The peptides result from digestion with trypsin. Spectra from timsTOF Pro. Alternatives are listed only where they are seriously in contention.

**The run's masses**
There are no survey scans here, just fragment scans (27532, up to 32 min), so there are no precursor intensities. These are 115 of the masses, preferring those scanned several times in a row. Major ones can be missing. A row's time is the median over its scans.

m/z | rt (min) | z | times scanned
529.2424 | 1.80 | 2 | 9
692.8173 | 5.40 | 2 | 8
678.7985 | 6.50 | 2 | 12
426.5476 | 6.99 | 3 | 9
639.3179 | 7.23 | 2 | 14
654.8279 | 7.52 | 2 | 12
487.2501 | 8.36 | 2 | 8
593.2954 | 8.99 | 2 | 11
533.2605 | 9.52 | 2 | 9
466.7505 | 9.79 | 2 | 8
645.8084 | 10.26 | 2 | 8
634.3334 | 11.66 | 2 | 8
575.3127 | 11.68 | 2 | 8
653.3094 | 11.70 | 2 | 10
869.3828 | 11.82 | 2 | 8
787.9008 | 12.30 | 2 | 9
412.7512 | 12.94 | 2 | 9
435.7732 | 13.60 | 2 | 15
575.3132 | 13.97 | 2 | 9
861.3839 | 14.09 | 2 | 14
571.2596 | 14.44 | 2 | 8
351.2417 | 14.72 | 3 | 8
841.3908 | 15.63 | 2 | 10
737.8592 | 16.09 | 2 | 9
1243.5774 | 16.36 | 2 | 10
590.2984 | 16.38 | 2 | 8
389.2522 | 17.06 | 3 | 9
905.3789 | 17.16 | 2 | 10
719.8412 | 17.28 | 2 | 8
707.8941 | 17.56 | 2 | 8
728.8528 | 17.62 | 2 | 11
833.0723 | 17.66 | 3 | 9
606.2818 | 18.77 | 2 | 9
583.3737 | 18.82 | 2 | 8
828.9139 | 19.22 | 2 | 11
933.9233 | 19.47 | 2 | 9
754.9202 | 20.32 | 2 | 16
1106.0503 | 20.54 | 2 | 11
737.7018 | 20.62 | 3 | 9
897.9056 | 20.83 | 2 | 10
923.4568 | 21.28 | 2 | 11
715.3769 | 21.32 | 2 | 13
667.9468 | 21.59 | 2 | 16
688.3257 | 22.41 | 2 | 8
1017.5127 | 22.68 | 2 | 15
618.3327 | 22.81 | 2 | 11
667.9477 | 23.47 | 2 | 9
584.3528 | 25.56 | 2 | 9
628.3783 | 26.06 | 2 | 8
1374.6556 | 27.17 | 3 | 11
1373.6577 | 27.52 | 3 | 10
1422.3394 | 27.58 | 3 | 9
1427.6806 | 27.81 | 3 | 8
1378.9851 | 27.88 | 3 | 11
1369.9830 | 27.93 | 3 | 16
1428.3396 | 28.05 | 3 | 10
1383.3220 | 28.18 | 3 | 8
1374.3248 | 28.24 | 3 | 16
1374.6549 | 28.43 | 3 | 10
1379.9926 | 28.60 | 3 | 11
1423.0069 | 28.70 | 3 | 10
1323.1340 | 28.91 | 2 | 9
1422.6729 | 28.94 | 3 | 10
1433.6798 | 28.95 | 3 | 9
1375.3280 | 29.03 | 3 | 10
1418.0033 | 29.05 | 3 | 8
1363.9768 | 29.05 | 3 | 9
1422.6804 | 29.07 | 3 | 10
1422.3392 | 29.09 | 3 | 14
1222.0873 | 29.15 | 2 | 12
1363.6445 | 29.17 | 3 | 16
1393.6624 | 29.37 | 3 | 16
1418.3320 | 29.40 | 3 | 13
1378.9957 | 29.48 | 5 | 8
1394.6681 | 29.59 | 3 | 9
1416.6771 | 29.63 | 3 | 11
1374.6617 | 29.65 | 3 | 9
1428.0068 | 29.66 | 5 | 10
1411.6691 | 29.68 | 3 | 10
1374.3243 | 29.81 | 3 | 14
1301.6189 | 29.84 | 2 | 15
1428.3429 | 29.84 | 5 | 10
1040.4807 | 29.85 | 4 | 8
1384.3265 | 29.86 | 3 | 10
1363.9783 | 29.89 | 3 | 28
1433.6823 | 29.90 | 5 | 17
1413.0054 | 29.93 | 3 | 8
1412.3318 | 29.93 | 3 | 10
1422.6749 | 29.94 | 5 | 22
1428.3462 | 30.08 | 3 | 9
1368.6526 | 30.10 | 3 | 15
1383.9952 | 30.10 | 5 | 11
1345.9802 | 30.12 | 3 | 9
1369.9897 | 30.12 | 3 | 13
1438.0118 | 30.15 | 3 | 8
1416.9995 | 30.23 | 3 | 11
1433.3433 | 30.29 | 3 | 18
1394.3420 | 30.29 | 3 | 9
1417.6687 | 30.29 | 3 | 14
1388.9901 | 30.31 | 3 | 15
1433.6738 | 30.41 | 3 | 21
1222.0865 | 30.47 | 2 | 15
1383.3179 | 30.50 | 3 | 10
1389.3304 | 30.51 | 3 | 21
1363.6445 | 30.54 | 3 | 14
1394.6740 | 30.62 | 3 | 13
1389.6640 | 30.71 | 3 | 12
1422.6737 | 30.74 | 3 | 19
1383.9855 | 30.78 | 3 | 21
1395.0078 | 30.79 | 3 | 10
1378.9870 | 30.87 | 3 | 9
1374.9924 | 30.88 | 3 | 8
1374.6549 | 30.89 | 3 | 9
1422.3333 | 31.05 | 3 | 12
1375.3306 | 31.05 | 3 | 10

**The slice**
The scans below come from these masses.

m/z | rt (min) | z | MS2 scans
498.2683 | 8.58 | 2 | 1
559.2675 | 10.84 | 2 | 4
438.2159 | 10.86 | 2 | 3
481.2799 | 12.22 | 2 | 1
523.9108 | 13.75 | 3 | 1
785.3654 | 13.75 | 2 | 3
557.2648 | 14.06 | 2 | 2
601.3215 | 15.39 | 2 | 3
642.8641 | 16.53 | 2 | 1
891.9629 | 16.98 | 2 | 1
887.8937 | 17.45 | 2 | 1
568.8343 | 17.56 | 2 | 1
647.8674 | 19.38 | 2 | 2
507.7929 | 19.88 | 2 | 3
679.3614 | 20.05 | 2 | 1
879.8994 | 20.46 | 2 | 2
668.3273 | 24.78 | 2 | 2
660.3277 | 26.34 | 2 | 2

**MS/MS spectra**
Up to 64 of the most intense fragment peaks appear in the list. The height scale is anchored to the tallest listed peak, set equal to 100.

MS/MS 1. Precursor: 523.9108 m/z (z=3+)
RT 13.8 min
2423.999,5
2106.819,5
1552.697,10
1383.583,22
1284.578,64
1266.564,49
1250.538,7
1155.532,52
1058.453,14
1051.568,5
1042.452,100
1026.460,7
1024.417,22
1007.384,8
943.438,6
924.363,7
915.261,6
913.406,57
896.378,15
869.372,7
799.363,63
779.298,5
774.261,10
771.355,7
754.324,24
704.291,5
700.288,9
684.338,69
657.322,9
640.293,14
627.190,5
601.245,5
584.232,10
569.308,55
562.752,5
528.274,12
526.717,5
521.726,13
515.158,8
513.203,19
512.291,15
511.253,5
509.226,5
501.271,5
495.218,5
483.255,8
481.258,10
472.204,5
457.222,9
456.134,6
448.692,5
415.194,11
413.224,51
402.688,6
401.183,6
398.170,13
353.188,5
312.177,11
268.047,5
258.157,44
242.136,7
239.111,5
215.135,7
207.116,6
Labelled peaks: 312.18 y2 +HR; 413.22 y3 +T; 207.12 y3²⁺; 512.29 y4 +V; 569.31 y5 +G; 684.34 y6 +D; 799.36 y7 +D; 913.41 y8 +N; 1042.45 y9 +E; 521.73 y9²⁺; 1155.53 y10 +I; 1284.58 y11 +E; 415.19 b3 +WVE; 528.27 b4 +I; 657.32 b5 +E; 771.36 b6 +N; 1058.45 b9 +DDG; 896.38 y8-NH3; 448.69 y8-NH3²⁺; 1266.56 y11-H2O; 754.32 b6-NH3; 869.37 b7-NH3; 258.16 a2; 239.11 TH internal; 472.20 IEND internal
Interpretation: WVEIENDDGVTHR (99%)

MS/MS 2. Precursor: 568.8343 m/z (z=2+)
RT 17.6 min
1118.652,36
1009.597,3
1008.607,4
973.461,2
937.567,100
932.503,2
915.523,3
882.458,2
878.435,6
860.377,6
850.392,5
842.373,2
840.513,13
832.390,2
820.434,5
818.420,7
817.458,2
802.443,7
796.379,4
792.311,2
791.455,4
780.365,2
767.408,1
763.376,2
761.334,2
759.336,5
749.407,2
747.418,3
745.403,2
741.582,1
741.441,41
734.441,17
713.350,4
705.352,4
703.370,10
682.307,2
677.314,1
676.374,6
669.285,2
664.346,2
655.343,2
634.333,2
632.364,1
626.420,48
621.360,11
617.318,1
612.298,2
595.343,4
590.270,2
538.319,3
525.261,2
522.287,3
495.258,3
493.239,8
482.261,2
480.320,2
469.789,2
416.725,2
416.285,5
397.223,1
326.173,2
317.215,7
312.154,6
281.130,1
Labelled peaks: 317.22 y3 +LGK; 416.29 y4 +V; 626.42 y6 +PI; 741.44 y7 +D; 840.51 y8 +V; 937.57 y9 +P; 1008.61 y10 +A; 493.24 b5-H2O; 703.37 b7-H2O; 802.44 b8-H2O; 915.52 b9-H2O; 312.15 PVD internal; 522.29 PVDPI internal; 621.36 PVDPIV internal
Interpretation: QAPVDPIVLGK (99%)

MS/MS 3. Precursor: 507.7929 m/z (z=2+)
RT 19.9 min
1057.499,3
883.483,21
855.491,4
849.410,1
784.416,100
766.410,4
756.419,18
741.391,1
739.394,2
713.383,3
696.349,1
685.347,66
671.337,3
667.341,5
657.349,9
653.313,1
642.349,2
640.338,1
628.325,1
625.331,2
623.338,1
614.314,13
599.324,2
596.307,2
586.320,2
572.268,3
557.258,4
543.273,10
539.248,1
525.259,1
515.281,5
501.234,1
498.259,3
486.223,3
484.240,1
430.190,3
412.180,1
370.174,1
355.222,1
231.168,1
Labelled peaks: 231.17 y2 +VL; 430.19 b4; 543.27 b5 +I; 614.31 b6 +A; 685.35 b7 +A; 784.42 b8 +V; 883.48 b9 +V; 412.18 b4-H2O; 525.26 b5-H2O; 667.34 b7-H2O; 766.41 b8-H2O; 515.28 a5; 586.32 a6; 657.35 a7; 756.42 a8; 855.49 a9
Interpretation: KGDEIAAVVL (99%)

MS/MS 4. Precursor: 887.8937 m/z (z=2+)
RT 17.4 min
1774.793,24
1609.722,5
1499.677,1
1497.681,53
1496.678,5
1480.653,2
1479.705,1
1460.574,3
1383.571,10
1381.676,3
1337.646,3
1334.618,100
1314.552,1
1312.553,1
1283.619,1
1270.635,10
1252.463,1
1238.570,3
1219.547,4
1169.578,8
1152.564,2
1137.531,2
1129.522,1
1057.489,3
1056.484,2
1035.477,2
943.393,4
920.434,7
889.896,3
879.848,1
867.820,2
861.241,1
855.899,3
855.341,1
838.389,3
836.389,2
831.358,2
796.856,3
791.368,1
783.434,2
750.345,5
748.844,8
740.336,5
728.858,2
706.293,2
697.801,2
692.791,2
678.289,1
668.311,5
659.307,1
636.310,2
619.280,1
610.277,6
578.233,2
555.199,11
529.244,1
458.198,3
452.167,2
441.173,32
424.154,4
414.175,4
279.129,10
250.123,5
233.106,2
Labelled peaks: 920.43 y8; 1035.48 y9 +D; 619.28 y11²⁺ +TT; 1334.62 y12 +P; 1497.68 y13 +Y; 441.17 b3 +NYY; 740.34 b6 +PTT; 855.34 b7 +D; 1312.55 b11; 1383.57 b12 +A; 1496.68 b13 +I; 748.84 b13²⁺; 1609.72 b14 +I; 1219.55 y11-H2O; 610.28 y11-H2O²⁺; 659.31 y12-NH3²⁺; 1479.71 y13-H2O; 1480.65 y13-NH3; 424.15 b3-NH3; 796.86 b14-NH3²⁺; 250.12 a2; 855.90 p-CH4SO²⁺; 1774.79 p; 458.20 DGRE internal
Interpretation: NYYPTTDGREDAIIM[Oxidation] (99%)

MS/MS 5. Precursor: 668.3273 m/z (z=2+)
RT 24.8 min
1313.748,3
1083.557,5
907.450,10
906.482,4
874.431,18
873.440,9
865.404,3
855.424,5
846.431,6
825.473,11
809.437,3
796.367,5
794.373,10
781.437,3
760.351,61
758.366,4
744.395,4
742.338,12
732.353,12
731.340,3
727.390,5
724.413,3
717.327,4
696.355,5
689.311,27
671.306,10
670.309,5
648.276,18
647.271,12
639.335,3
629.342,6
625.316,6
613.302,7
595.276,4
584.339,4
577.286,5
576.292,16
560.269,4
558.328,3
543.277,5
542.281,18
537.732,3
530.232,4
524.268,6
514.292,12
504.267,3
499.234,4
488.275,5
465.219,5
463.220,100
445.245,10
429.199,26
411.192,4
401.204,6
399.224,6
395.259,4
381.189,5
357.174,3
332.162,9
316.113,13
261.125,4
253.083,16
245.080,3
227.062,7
Labelled peaks: 253.08 y2 +SM[Oxidation]; 463.22 y4 +PI; 794.37 y7 +M[Oxidation]AL; 907.45 y8 +I; 245.08 b2 +ED; 316.11 b3 +A; 429.20 b4 +I; 542.28 b5 +I; 689.31 b6 +M[Oxidation]; 760.35 b7 +A; 873.44 b8 +L; 1083.56 b10 +PI; 399.22 y4-CH4SO; 629.34 y6-H2O; 227.06 b2-H2O; 411.19 b4-H2O; 524.27 b5-H2O; 625.32 b6-CH4SO; 671.31 b6-H2O; 696.36 b7-CH4SO; 742.34 b7-H2O; 809.44 b8-CH4SO; 855.42 b8-H2O; 401.20 a4; 732.35 a7; 261.13 IM[Oxidation] internal; 332.16 IM[Oxidation]A internal; 445.25 AIIM[Oxidation] internal
Interpretation: EDAIIM[Oxidation]ALPISM[Oxidation] (99%)

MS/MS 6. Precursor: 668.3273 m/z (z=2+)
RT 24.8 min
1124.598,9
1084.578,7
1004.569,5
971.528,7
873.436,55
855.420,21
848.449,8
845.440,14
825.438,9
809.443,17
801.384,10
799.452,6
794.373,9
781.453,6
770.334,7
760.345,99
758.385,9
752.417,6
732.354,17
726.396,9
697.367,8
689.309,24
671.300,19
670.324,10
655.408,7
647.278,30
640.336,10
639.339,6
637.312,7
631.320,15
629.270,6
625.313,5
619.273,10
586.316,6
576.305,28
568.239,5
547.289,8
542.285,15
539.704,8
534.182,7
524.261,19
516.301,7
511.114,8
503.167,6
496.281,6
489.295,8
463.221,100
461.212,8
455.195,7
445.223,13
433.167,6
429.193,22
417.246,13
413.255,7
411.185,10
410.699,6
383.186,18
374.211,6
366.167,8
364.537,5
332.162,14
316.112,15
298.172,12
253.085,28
The same precursor as scan 5 and at about the same time. The peaks in common include scan 5's b4, b5, b6, b7, b8, y2, y4 and y7.
Labelled peaks: 253.09 y2 +SM[Oxidation]; 366.17 y3 +I; 463.22 y4 +P; 576.31 y5 +L; 794.37 y7 +M[Oxidation]A; 316.11 b3 +EDA; 429.19 b4 +I; 542.29 b5 +I; 689.31 b6 +M[Oxidation]; 760.35 b7 +A; 873.44 b8 +L; 411.19 b4-H2O; 524.26 b5-H2O; 625.31 b6-CH4SO; 671.30 b6-H2O; 855.42 b8-H2O; 732.35 a7; 845.44 a8; 298.17 PIS internal; 332.16 IM[Oxidation]A internal; 374.21 IIM[Oxidation] internal
Interpretation: EDAIIM[Oxidation]ALPISM[Oxidation] (99%)

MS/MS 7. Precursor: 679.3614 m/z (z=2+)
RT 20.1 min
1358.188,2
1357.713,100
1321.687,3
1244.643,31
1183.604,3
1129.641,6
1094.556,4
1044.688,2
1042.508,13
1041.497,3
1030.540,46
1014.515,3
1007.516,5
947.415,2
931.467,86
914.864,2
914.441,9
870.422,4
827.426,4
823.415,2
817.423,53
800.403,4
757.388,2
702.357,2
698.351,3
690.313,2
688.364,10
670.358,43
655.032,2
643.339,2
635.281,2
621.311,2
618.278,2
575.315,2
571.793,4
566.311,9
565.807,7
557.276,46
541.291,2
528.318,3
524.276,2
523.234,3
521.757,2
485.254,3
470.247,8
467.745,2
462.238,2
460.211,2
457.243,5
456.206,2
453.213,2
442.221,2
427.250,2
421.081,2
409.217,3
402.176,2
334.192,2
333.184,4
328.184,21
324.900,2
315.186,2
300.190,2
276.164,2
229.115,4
Labelled peaks: 276.16 y2 +TR; 333.18 y3 +G; 470.25 y4 +H; 557.28 y5 +S; 670.36 y6 +I; 817.42 y7 +F; 409.22 y7²⁺; 931.47 y8 +N; 1030.54 y9 +V; 1244.64 y11 +DV; 229.12 b2 +LD; 328.18 b3 +V; 427.25 b4 +V; 541.29 b5 +N; 688.36 b6 +F; 1183.60 b11; 453.21 y4-NH3; 800.40 y7-NH3; 914.44 y8-NH3; 524.28 b5-NH3; 1007.52 b9-H2O; 300.19 a3; 1357.71 p
Interpretation: LDVVNFISHGTR (99%)

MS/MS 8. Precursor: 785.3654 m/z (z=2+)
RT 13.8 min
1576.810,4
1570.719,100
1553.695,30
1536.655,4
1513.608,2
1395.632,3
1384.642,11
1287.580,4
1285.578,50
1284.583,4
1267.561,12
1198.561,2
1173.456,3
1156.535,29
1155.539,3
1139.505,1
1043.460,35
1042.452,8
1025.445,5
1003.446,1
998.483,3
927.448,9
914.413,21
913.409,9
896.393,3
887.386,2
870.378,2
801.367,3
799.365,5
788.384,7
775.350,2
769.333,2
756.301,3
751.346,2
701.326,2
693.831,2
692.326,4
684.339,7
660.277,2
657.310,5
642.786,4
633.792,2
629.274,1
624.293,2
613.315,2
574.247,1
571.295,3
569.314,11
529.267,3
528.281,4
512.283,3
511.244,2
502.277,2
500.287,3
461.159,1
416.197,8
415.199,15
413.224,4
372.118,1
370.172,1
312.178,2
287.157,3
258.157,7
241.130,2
Same neutral mass as scan 1, at another charge and at about the same time. The peaks in common include scan 1's y3, y5, y6, y7, y8, y9, y10 and y11.
Labelled peaks: 312.18 y2 +HR; 413.22 y3 +T; 569.31 y5 +GV; 684.34 y6 +D; 799.37 y7 +D; 913.41 y8 +N; 1042.45 y9 +E; 1155.54 y10 +I; 1284.58 y11 +E; 642.79 y11²⁺; 692.33 y12²⁺ +V; 415.20 b3 +WVE; 528.28 b4 +I; 1395.63 b12; 896.39 y8-NH3; 1267.56 y11-NH3; 633.79 y11-H2O²⁺; 1139.51 b10-H2O; 258.16 a2; 500.29 a4
Interpretation: WVEIENDDGVTHR (99%)

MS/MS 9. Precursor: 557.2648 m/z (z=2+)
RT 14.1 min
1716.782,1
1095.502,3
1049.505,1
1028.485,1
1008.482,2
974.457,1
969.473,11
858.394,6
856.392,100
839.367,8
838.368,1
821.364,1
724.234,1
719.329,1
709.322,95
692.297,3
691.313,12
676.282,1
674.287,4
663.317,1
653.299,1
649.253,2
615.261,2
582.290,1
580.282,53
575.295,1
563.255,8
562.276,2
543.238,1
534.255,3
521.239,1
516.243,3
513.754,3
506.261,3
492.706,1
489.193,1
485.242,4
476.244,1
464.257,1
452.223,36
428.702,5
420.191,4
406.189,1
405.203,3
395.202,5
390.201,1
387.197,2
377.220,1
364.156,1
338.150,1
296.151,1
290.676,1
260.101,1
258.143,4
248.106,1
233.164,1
Labelled peaks: 395.20 y3 +GYR; 452.22 y4 +G; 580.28 y5 +Q; 709.32 y6 +E; 856.39 y7 +F; 428.70 y7²⁺; 969.47 y8 +L; 485.24 y8²⁺; 513.75 y9²⁺ +G; 258.14 b3 +SGL; 534.26 b5 +FE; 719.33 b7 +QG; 563.26 y5-NH3; 691.31 y6-H2O; 692.30 y6-NH3; 839.37 y7-NH3; 420.19 y7-NH3²⁺; 1008.48 y9-H2O; 387.20 b4-H2O; 516.24 b5-H2O; 506.26 a5; 390.20 LFE internal
Interpretation: SGLFEQGGYR (99%)

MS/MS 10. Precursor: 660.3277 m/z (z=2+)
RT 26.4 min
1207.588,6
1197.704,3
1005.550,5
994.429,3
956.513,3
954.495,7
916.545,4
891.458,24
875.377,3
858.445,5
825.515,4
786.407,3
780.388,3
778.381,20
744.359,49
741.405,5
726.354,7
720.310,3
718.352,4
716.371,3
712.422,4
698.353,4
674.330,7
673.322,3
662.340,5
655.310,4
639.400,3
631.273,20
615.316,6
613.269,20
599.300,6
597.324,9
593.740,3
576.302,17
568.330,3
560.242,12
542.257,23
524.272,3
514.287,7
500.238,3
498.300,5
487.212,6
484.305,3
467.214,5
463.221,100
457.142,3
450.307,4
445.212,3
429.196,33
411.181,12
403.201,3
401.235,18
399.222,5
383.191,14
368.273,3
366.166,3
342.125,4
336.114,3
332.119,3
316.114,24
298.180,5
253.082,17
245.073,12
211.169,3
Compared with scan 5, this peptide measures about 16.00 Da lighter. The peaks in common include scan 5's b2, b3, b4, y2 and y4. Moved by the same mass: scan 5's b6 to 673.32, b7 to 744.36, y7 to 778.38, y8 to 891.46.
Labelled peaks: 253.08 y2 +SM[Oxidation]; 366.17 y3 +I; 463.22 y4 +P; 576.30 y5 +L; 778.38 y7 +MA; 891.46 y8 +I; 245.07 b2 +ED; 316.11 b3 +A; 429.20 b4 +I; 673.32 b6 +IM; 744.36 b7 +A; 954.50 b9 +LP; 399.22 y4-CH4SO; 445.21 y4-H2O; 411.18 b4-H2O; 524.27 b5-H2O; 655.31 b6-H2O; 726.35 b7-H2O
Interpretation: EDAIIMALPISM[Oxidation] (99%)

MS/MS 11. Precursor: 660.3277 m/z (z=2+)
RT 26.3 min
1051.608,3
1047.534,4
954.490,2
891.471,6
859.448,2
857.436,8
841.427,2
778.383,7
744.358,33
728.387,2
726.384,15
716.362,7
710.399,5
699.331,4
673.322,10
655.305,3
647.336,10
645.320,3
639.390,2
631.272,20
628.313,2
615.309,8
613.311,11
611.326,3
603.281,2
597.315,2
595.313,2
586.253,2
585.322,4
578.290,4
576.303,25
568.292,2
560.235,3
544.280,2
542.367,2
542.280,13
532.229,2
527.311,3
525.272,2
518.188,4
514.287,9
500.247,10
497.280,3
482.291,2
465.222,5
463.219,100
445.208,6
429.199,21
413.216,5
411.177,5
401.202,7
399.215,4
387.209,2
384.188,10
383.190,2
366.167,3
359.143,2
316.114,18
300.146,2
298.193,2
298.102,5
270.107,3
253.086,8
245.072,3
The same precursor as scan 10 and at about the same time. The peaks in common include scan 10's b7, b9, y2, y3, y4, y5, y7 and y8.
Labelled peaks: 253.09 y2 +SM[Oxidation]; 366.17 y3 +I; 463.22 y4 +P; 576.30 y5 +L; 647.34 y6 +A; 778.38 y7 +M; 891.47 y8 +I; 245.07 b2 +ED; 316.11 b3 +A; 429.20 b4 +I; 542.28 b5 +I; 673.32 b6 +M; 744.36 b7 +A; 857.44 b8 +L; 954.49 b9 +P; 445.21 y4-H2O; 298.10 b3-H2O; 655.31 b6-H2O; 401.20 a4; 514.29 a5; 716.36 a7
Interpretation: EDAIIMALPISM[Oxidation] (99%)

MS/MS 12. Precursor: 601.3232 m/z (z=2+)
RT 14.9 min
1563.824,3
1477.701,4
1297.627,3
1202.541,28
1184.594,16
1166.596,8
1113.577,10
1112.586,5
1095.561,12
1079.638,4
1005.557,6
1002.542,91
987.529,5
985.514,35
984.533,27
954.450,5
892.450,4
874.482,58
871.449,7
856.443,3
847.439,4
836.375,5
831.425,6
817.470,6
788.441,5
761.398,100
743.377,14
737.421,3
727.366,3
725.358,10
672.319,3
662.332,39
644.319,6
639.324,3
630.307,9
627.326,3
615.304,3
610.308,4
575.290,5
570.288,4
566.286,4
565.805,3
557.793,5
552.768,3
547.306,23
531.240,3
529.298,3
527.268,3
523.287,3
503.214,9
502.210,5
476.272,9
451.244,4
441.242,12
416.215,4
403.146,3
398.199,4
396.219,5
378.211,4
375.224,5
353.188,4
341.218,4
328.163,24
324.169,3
Labelled peaks: 375.22 y3 +DKL; 476.27 y4 +T; 547.31 y5 +A; 662.33 y6 +D; 761.40 y7 +V; 874.48 y8 +I; 1002.54 y9 +Q; 565.81 y10²⁺ +Q; 328.16 b3 +AQQ; 441.24 b4 +I; 529.30 y5-H2O; 644.32 y6-H2O; 984.53 y9-H2O; 985.51 y9-NH3; 1112.59 y10-H2O; 1113.58 y10-NH3; 523.29 b5-NH3; 527.27 b10-NH3²⁺; 341.22 QIV internal; 403.15 DATD internal; 416.22 ATDK internal
Interpretation: AQQIVDATDKL (99%)

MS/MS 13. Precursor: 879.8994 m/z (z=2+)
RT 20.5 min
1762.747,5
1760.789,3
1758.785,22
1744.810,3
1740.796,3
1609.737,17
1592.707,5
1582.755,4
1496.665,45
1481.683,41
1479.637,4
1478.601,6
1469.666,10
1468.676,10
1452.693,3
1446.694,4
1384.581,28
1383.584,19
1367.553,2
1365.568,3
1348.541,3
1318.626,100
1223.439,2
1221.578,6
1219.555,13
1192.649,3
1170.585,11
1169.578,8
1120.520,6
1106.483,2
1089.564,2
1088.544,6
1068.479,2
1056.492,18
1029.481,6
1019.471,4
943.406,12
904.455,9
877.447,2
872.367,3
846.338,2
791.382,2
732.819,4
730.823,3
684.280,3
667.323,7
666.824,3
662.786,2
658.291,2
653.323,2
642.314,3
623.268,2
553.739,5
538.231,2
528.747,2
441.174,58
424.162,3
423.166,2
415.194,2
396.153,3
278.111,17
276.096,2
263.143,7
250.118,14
Relative to scan 4, the neutral mass is about 15.99 Da lighter. Shared peaks include that scan's b3, b12, b13 and b14. Moved by the same mass: that scan's y8 to 904.46, y9 to 1019.47, y12 to 1318.63, y13 to 1481.68.
Labelled peaks: 263.14 y2 +IM; 904.46 y8; 1019.47 y9 +D; 1120.52 y10 +T; 1221.58 y11 +T; 1318.63 y12 +P; 1481.68 y13 +Y; 278.11 b2 +NY; 441.17 b3 +Y; 538.23 b4 +P; 1068.48 b9; 1383.58 b12 +EDA; 1496.67 b13 +I; 1609.74 b14 +I; 423.17 b3-H2O; 1365.57 b12-H2O; 1479.64 b13-NH3; 1592.71 b14-NH3; 250.12 a2; 1468.68 a13; 1758.79 p; 1384.58 b12 13C
Interpretation: NYYPTTDGREDAIIM (99%)

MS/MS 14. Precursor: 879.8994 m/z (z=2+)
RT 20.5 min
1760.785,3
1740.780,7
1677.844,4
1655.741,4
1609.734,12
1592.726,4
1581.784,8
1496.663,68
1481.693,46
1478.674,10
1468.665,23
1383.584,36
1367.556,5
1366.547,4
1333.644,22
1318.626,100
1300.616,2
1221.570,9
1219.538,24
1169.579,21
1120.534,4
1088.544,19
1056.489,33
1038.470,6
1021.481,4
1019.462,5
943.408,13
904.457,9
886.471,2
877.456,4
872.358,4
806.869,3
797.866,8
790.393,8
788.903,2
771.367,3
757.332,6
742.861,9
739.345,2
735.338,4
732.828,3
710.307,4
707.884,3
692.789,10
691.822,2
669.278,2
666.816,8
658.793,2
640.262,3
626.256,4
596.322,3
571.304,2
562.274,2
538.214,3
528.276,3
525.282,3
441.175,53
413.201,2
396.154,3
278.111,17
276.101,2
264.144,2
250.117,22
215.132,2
Same precursor as scan 13 and at about the same time. Shared peaks include scan 13's b12, b13, b14, y8, y10, y11, y12 and y13.
Labelled peaks: 904.46 y8; 1120.53 y10 +TD; 1221.57 y11 +T; 1318.63 y12 +P; 1481.69 y13 +Y; 278.11 b2 +NY; 441.18 b3 +Y; 1383.58 b12; 1496.66 b13 +I; 1609.73 b14 +I; 1300.62 y12-H2O; 732.83 y13-NH3²⁺; 1366.55 b12-NH3; 1478.67 b13-H2O; 1592.73 b14-NH3; 250.12 a2; 1468.67 a13; 1367.56 b12-NH3 13C
Interpretation: NYYPTTDGREDAIIM (99%)

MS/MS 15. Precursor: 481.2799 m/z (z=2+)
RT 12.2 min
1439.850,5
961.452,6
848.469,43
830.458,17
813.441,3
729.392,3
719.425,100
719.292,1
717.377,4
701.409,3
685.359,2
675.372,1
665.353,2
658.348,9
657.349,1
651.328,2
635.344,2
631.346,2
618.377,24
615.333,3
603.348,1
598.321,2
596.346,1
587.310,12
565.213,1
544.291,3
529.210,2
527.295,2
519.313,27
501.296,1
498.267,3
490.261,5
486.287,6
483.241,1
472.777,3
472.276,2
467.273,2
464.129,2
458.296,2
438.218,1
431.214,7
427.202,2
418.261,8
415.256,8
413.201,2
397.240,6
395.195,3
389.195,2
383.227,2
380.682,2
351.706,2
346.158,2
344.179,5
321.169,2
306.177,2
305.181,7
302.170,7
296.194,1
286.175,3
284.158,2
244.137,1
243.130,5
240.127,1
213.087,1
Labelled peaks: 305.18 y3 +ASK; 418.26 y4 +I; 519.31 y5 +T; 618.38 y6 +V; 719.43 y7 +T; 848.47 y8 +E; 243.13 b2 +LE; 344.18 b3 +T; 544.29 b5 +VT; 501.30 y5-H2O; 701.41 y7-H2O; 351.71 y7-NH3²⁺; 830.46 y8-H2O; 472.28 p-H2O²⁺; 472.78 p-NH3²⁺; 284.16 TVT-H2O internal; 286.18 TIA internal; 302.17 TVT internal
Interpretation: LETVTIASK (99%)

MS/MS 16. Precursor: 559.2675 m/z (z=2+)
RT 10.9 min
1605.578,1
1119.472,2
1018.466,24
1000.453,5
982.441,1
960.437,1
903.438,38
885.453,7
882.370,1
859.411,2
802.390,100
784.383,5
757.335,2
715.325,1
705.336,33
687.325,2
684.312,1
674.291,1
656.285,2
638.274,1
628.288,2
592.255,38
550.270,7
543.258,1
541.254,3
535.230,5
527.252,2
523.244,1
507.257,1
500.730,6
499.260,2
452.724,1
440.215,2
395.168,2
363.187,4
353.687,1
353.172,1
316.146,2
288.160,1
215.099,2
Labelled peaks: 363.19 y3 +SEK; 535.23 y5 +GD; 592.26 y6 +G; 705.34 y7 +L; 353.17 y7²⁺; 802.39 y8 +P; 903.44 y9 +T; 1018.47 y10 +D; 215.10 b2 +VD; 316.15 b3 +T; 687.33 y7-H2O; 784.38 y8-H2O; 1000.45 y10-H2O; 500.73 y10-H2O²⁺; 550.27 p-H2O²⁺; 440.22 PLGGD internal
Interpretation: VDTPLGGDSEK (99%)

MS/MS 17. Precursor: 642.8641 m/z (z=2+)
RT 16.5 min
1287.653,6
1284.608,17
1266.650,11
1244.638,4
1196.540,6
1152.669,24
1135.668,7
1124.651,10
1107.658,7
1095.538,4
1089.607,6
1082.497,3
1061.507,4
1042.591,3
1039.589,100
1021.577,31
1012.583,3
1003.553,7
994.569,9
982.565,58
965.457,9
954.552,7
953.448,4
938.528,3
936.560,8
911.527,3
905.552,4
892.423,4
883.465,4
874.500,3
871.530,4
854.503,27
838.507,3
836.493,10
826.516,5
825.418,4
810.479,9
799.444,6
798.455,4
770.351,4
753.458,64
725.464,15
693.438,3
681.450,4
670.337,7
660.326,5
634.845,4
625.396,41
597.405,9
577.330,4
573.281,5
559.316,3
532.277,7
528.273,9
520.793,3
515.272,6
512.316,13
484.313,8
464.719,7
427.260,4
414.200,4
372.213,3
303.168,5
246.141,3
Labelled peaks: 246.14 y2 +LN; 303.17 y3 +G; 532.28 y5 +TQ; 660.33 y6 +Q; 512.32 b4; 625.40 b5 +L; 753.46 b6 +Q; 854.50 b7 +T; 982.57 b8 +Q; 1039.59 b9 +G; 1152.67 b10 +L; 414.20 y4-NH3; 836.49 b7-H2O; 1021.58 b9-H2O; 597.41 a5; 725.46 a6; 826.52 a7
Interpretation: LREILQTQGLN (99%)

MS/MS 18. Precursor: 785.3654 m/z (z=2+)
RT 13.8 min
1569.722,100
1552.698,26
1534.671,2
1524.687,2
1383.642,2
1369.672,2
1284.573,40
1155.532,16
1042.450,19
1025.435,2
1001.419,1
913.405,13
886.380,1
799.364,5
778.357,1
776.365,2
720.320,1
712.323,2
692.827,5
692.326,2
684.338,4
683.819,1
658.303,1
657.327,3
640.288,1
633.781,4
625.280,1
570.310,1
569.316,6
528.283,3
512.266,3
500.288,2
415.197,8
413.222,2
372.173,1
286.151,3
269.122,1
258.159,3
Same precursor as scan 8 and at about the same time. The peaks in common include scan 8's y5, y6, y7, y8, y9, y10, y11 and y12²⁺.
Labelled peaks: 413.22 y3 +THR; 569.32 y5 +GV; 684.34 y6 +D; 799.36 y7 +D; 913.41 y8 +N; 1042.45 y9 +E; 1155.53 y10 +I; 1284.57 y11 +E; 1383.64 y12 +V; 692.33 y12²⁺; 286.15 b2 +WV; 415.20 b3 +E; 528.28 b4 +I; 657.33 b5 +E; 886.38 b7 +ND; 1001.42 b8 +D; 1025.44 y9-NH3; 633.78 y11-H2O²⁺; 683.82 y12-NH3²⁺; 258.16 a2; 776.37 p-H2O²⁺; 1569.72 p; 372.17 EIE internal
Interpretation: WVEIENDDGVTHR (99%)

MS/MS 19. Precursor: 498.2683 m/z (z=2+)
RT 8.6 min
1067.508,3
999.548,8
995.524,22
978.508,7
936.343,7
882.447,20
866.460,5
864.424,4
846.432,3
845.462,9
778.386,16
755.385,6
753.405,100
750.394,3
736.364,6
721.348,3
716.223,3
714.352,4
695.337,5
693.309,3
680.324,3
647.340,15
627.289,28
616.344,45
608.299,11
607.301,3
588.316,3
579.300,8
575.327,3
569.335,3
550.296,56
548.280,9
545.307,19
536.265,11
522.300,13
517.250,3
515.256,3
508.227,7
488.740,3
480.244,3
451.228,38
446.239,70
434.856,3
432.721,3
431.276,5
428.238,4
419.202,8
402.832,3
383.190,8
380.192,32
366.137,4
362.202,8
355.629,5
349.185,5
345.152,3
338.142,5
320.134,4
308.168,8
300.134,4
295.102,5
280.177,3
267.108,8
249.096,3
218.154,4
Labelled peaks: 349.19 y3 +MAK; 446.24 y4 +P; 545.31 y5 +V; 616.34 y6 +A; 753.41 y7 +H; 882.45 y8 +E; 380.19 b3 +LEH; 451.23 b4 +A; 550.30 b5 +V; 647.34 b6 +P; 778.39 b7 +M; 864.42 y8-H2O; 432.72 y8-H2O²⁺; 522.30 a5; 750.39 a7; 995.52 p; 249.10 EH-H2O internal; 267.11 EH internal; 300.13 PMA internal; 308.17 HAV internal; 320.13 EHA-H2O internal; 338.14 EHA internal
Interpretation: LEHAVPMAK (99%)

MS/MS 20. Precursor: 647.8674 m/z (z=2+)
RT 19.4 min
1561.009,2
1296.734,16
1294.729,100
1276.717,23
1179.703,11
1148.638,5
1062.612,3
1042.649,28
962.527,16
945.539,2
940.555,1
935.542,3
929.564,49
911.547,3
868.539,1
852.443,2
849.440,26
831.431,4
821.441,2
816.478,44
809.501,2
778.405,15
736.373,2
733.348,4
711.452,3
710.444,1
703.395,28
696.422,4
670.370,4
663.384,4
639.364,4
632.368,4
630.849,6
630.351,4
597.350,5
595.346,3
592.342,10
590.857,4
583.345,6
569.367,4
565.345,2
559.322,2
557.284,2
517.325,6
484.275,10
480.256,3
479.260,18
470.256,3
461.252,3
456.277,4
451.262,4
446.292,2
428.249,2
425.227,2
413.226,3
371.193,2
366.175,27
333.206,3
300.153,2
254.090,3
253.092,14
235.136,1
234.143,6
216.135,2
Labelled peaks: 234.14 y2 +SK; 446.29 y4 +IV; 517.33 y5 +A; 632.37 y6 +D; 703.40 y7 +A; 816.48 y8 +I; 929.56 y9 +I; 1042.65 y10 +L; 1179.70 y11 +H; 253.09 b2 +DH; 366.18 b3 +L; 479.26 b4 +I; 592.34 b5 +I; 663.38 b6 +A; 778.41 b7 +D; 849.44 b8 +A; 425.23 b8²⁺; 962.53 b9 +I; 1148.64 b11 +VS; 216.14 y2-H2O; 911.55 y9-H2O; 456.28 y9-H2O²⁺; 461.25 b4-H2O; 831.43 b8-H2O; 451.26 a4; 639.36 p-NH3²⁺; 1294.73 p; 300.15 IAD internal; 371.19 IADA internal
Interpretation: DHLIIADAIVSK (99%)

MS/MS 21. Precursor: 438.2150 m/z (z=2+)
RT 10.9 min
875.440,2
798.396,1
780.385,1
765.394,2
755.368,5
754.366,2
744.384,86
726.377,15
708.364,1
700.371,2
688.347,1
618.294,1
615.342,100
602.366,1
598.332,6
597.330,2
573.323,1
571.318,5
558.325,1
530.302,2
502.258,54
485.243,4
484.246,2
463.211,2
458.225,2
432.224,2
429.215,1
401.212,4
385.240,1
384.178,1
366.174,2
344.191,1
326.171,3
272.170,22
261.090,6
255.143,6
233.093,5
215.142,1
Labelled peaks: 272.17 y2 +PR; 401.21 y3 +E; 502.26 y4 +T; 615.34 y5 +I; 744.38 y6 +E; 261.09 b2 +ME; 255.14 y2-NH3; 484.25 y4-H2O; 597.33 y5-H2O; 726.38 y6-H2O; 233.09 a2; 429.22 p-H2O²⁺
Interpretation: MEITEPR (99%)

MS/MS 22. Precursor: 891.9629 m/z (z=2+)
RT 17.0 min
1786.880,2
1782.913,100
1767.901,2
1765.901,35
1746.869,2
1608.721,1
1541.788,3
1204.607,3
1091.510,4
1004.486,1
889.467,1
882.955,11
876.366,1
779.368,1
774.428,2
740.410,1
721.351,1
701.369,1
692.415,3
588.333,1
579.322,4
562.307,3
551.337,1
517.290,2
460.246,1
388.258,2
Labelled peaks: 388.26 y3 +QLK; 517.29 y4 +E; 588.33 y5 +A; 774.43 y7 +SV; 889.47 y8 +D; 1004.49 y9 +D; 1091.51 y10 +S; 1204.61 y11 +L; 1541.79 y14 +THV; 579.32 b5; 692.42 b6 +L; 562.31 b5-NH3; 882.96 p-H2O²⁺; 1782.91 p
Interpretation: QLTHVLSDDSVAEQLK (99%)

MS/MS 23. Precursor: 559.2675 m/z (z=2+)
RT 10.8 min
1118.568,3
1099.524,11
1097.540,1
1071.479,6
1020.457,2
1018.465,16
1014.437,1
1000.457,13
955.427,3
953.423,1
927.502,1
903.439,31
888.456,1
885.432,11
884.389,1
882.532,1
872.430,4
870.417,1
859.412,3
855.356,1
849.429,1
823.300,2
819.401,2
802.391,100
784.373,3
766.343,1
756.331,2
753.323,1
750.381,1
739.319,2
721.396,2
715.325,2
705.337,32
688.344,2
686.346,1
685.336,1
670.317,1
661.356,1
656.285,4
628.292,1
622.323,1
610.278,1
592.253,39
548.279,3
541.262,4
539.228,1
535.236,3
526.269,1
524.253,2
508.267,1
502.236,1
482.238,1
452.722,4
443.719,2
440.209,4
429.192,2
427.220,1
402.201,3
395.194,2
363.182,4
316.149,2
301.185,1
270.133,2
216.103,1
The same precursor as scan 16 and at about the same time. Recurring here: that scan's b3, y3, y5, y6, y7, y8, y9 and y10.
Labelled peaks: 363.18 y3 +SEK; 535.24 y5 +GD; 592.25 y6 +G; 705.34 y7 +L; 802.39 y8 +P; 903.44 y9 +T; 1018.47 y10 +D; 316.15 b3 +VDT; 784.37 y8-H2O; 885.43 y9-H2O; 1000.46 y10-H2O; 395.19 b4-H2O; 622.32 b7-H2O; 953.42 b10-H2O; 427.22 DTPL internal; 440.21 PLGGD internal
Interpretation: VDTPLGGDSEK (99%)

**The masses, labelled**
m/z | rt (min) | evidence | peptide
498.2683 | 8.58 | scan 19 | LEHAVPMAK
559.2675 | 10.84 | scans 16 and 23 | VDTPLGGDSEK
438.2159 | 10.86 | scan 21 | MEITEPR
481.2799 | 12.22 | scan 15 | LETVTIASK
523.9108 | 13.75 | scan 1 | WVEIENDDGVTHR
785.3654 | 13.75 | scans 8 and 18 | WVEIENDDGVTHR
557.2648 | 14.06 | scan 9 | SGLFEQGGYR
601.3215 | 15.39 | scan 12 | AQQIVDATDKL
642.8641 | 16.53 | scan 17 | LREILQTQGLN
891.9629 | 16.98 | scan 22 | QLTHVLSDDSVAEQLK
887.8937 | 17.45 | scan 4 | NYYPTTDGREDAIIM[Oxidation]
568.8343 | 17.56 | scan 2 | QAPVDPIVLGK
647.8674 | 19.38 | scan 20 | DHLIIADAIVSK
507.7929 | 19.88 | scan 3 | KGDEIAAVVL
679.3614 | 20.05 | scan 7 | LDVVNFISHGTR
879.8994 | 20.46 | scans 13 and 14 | NYYPTTDGREDAIIM
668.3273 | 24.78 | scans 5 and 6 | EDAIIM[Oxidation]ALPISM[Oxidation]
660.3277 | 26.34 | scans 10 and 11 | EDAIIMALPISM[Oxidation]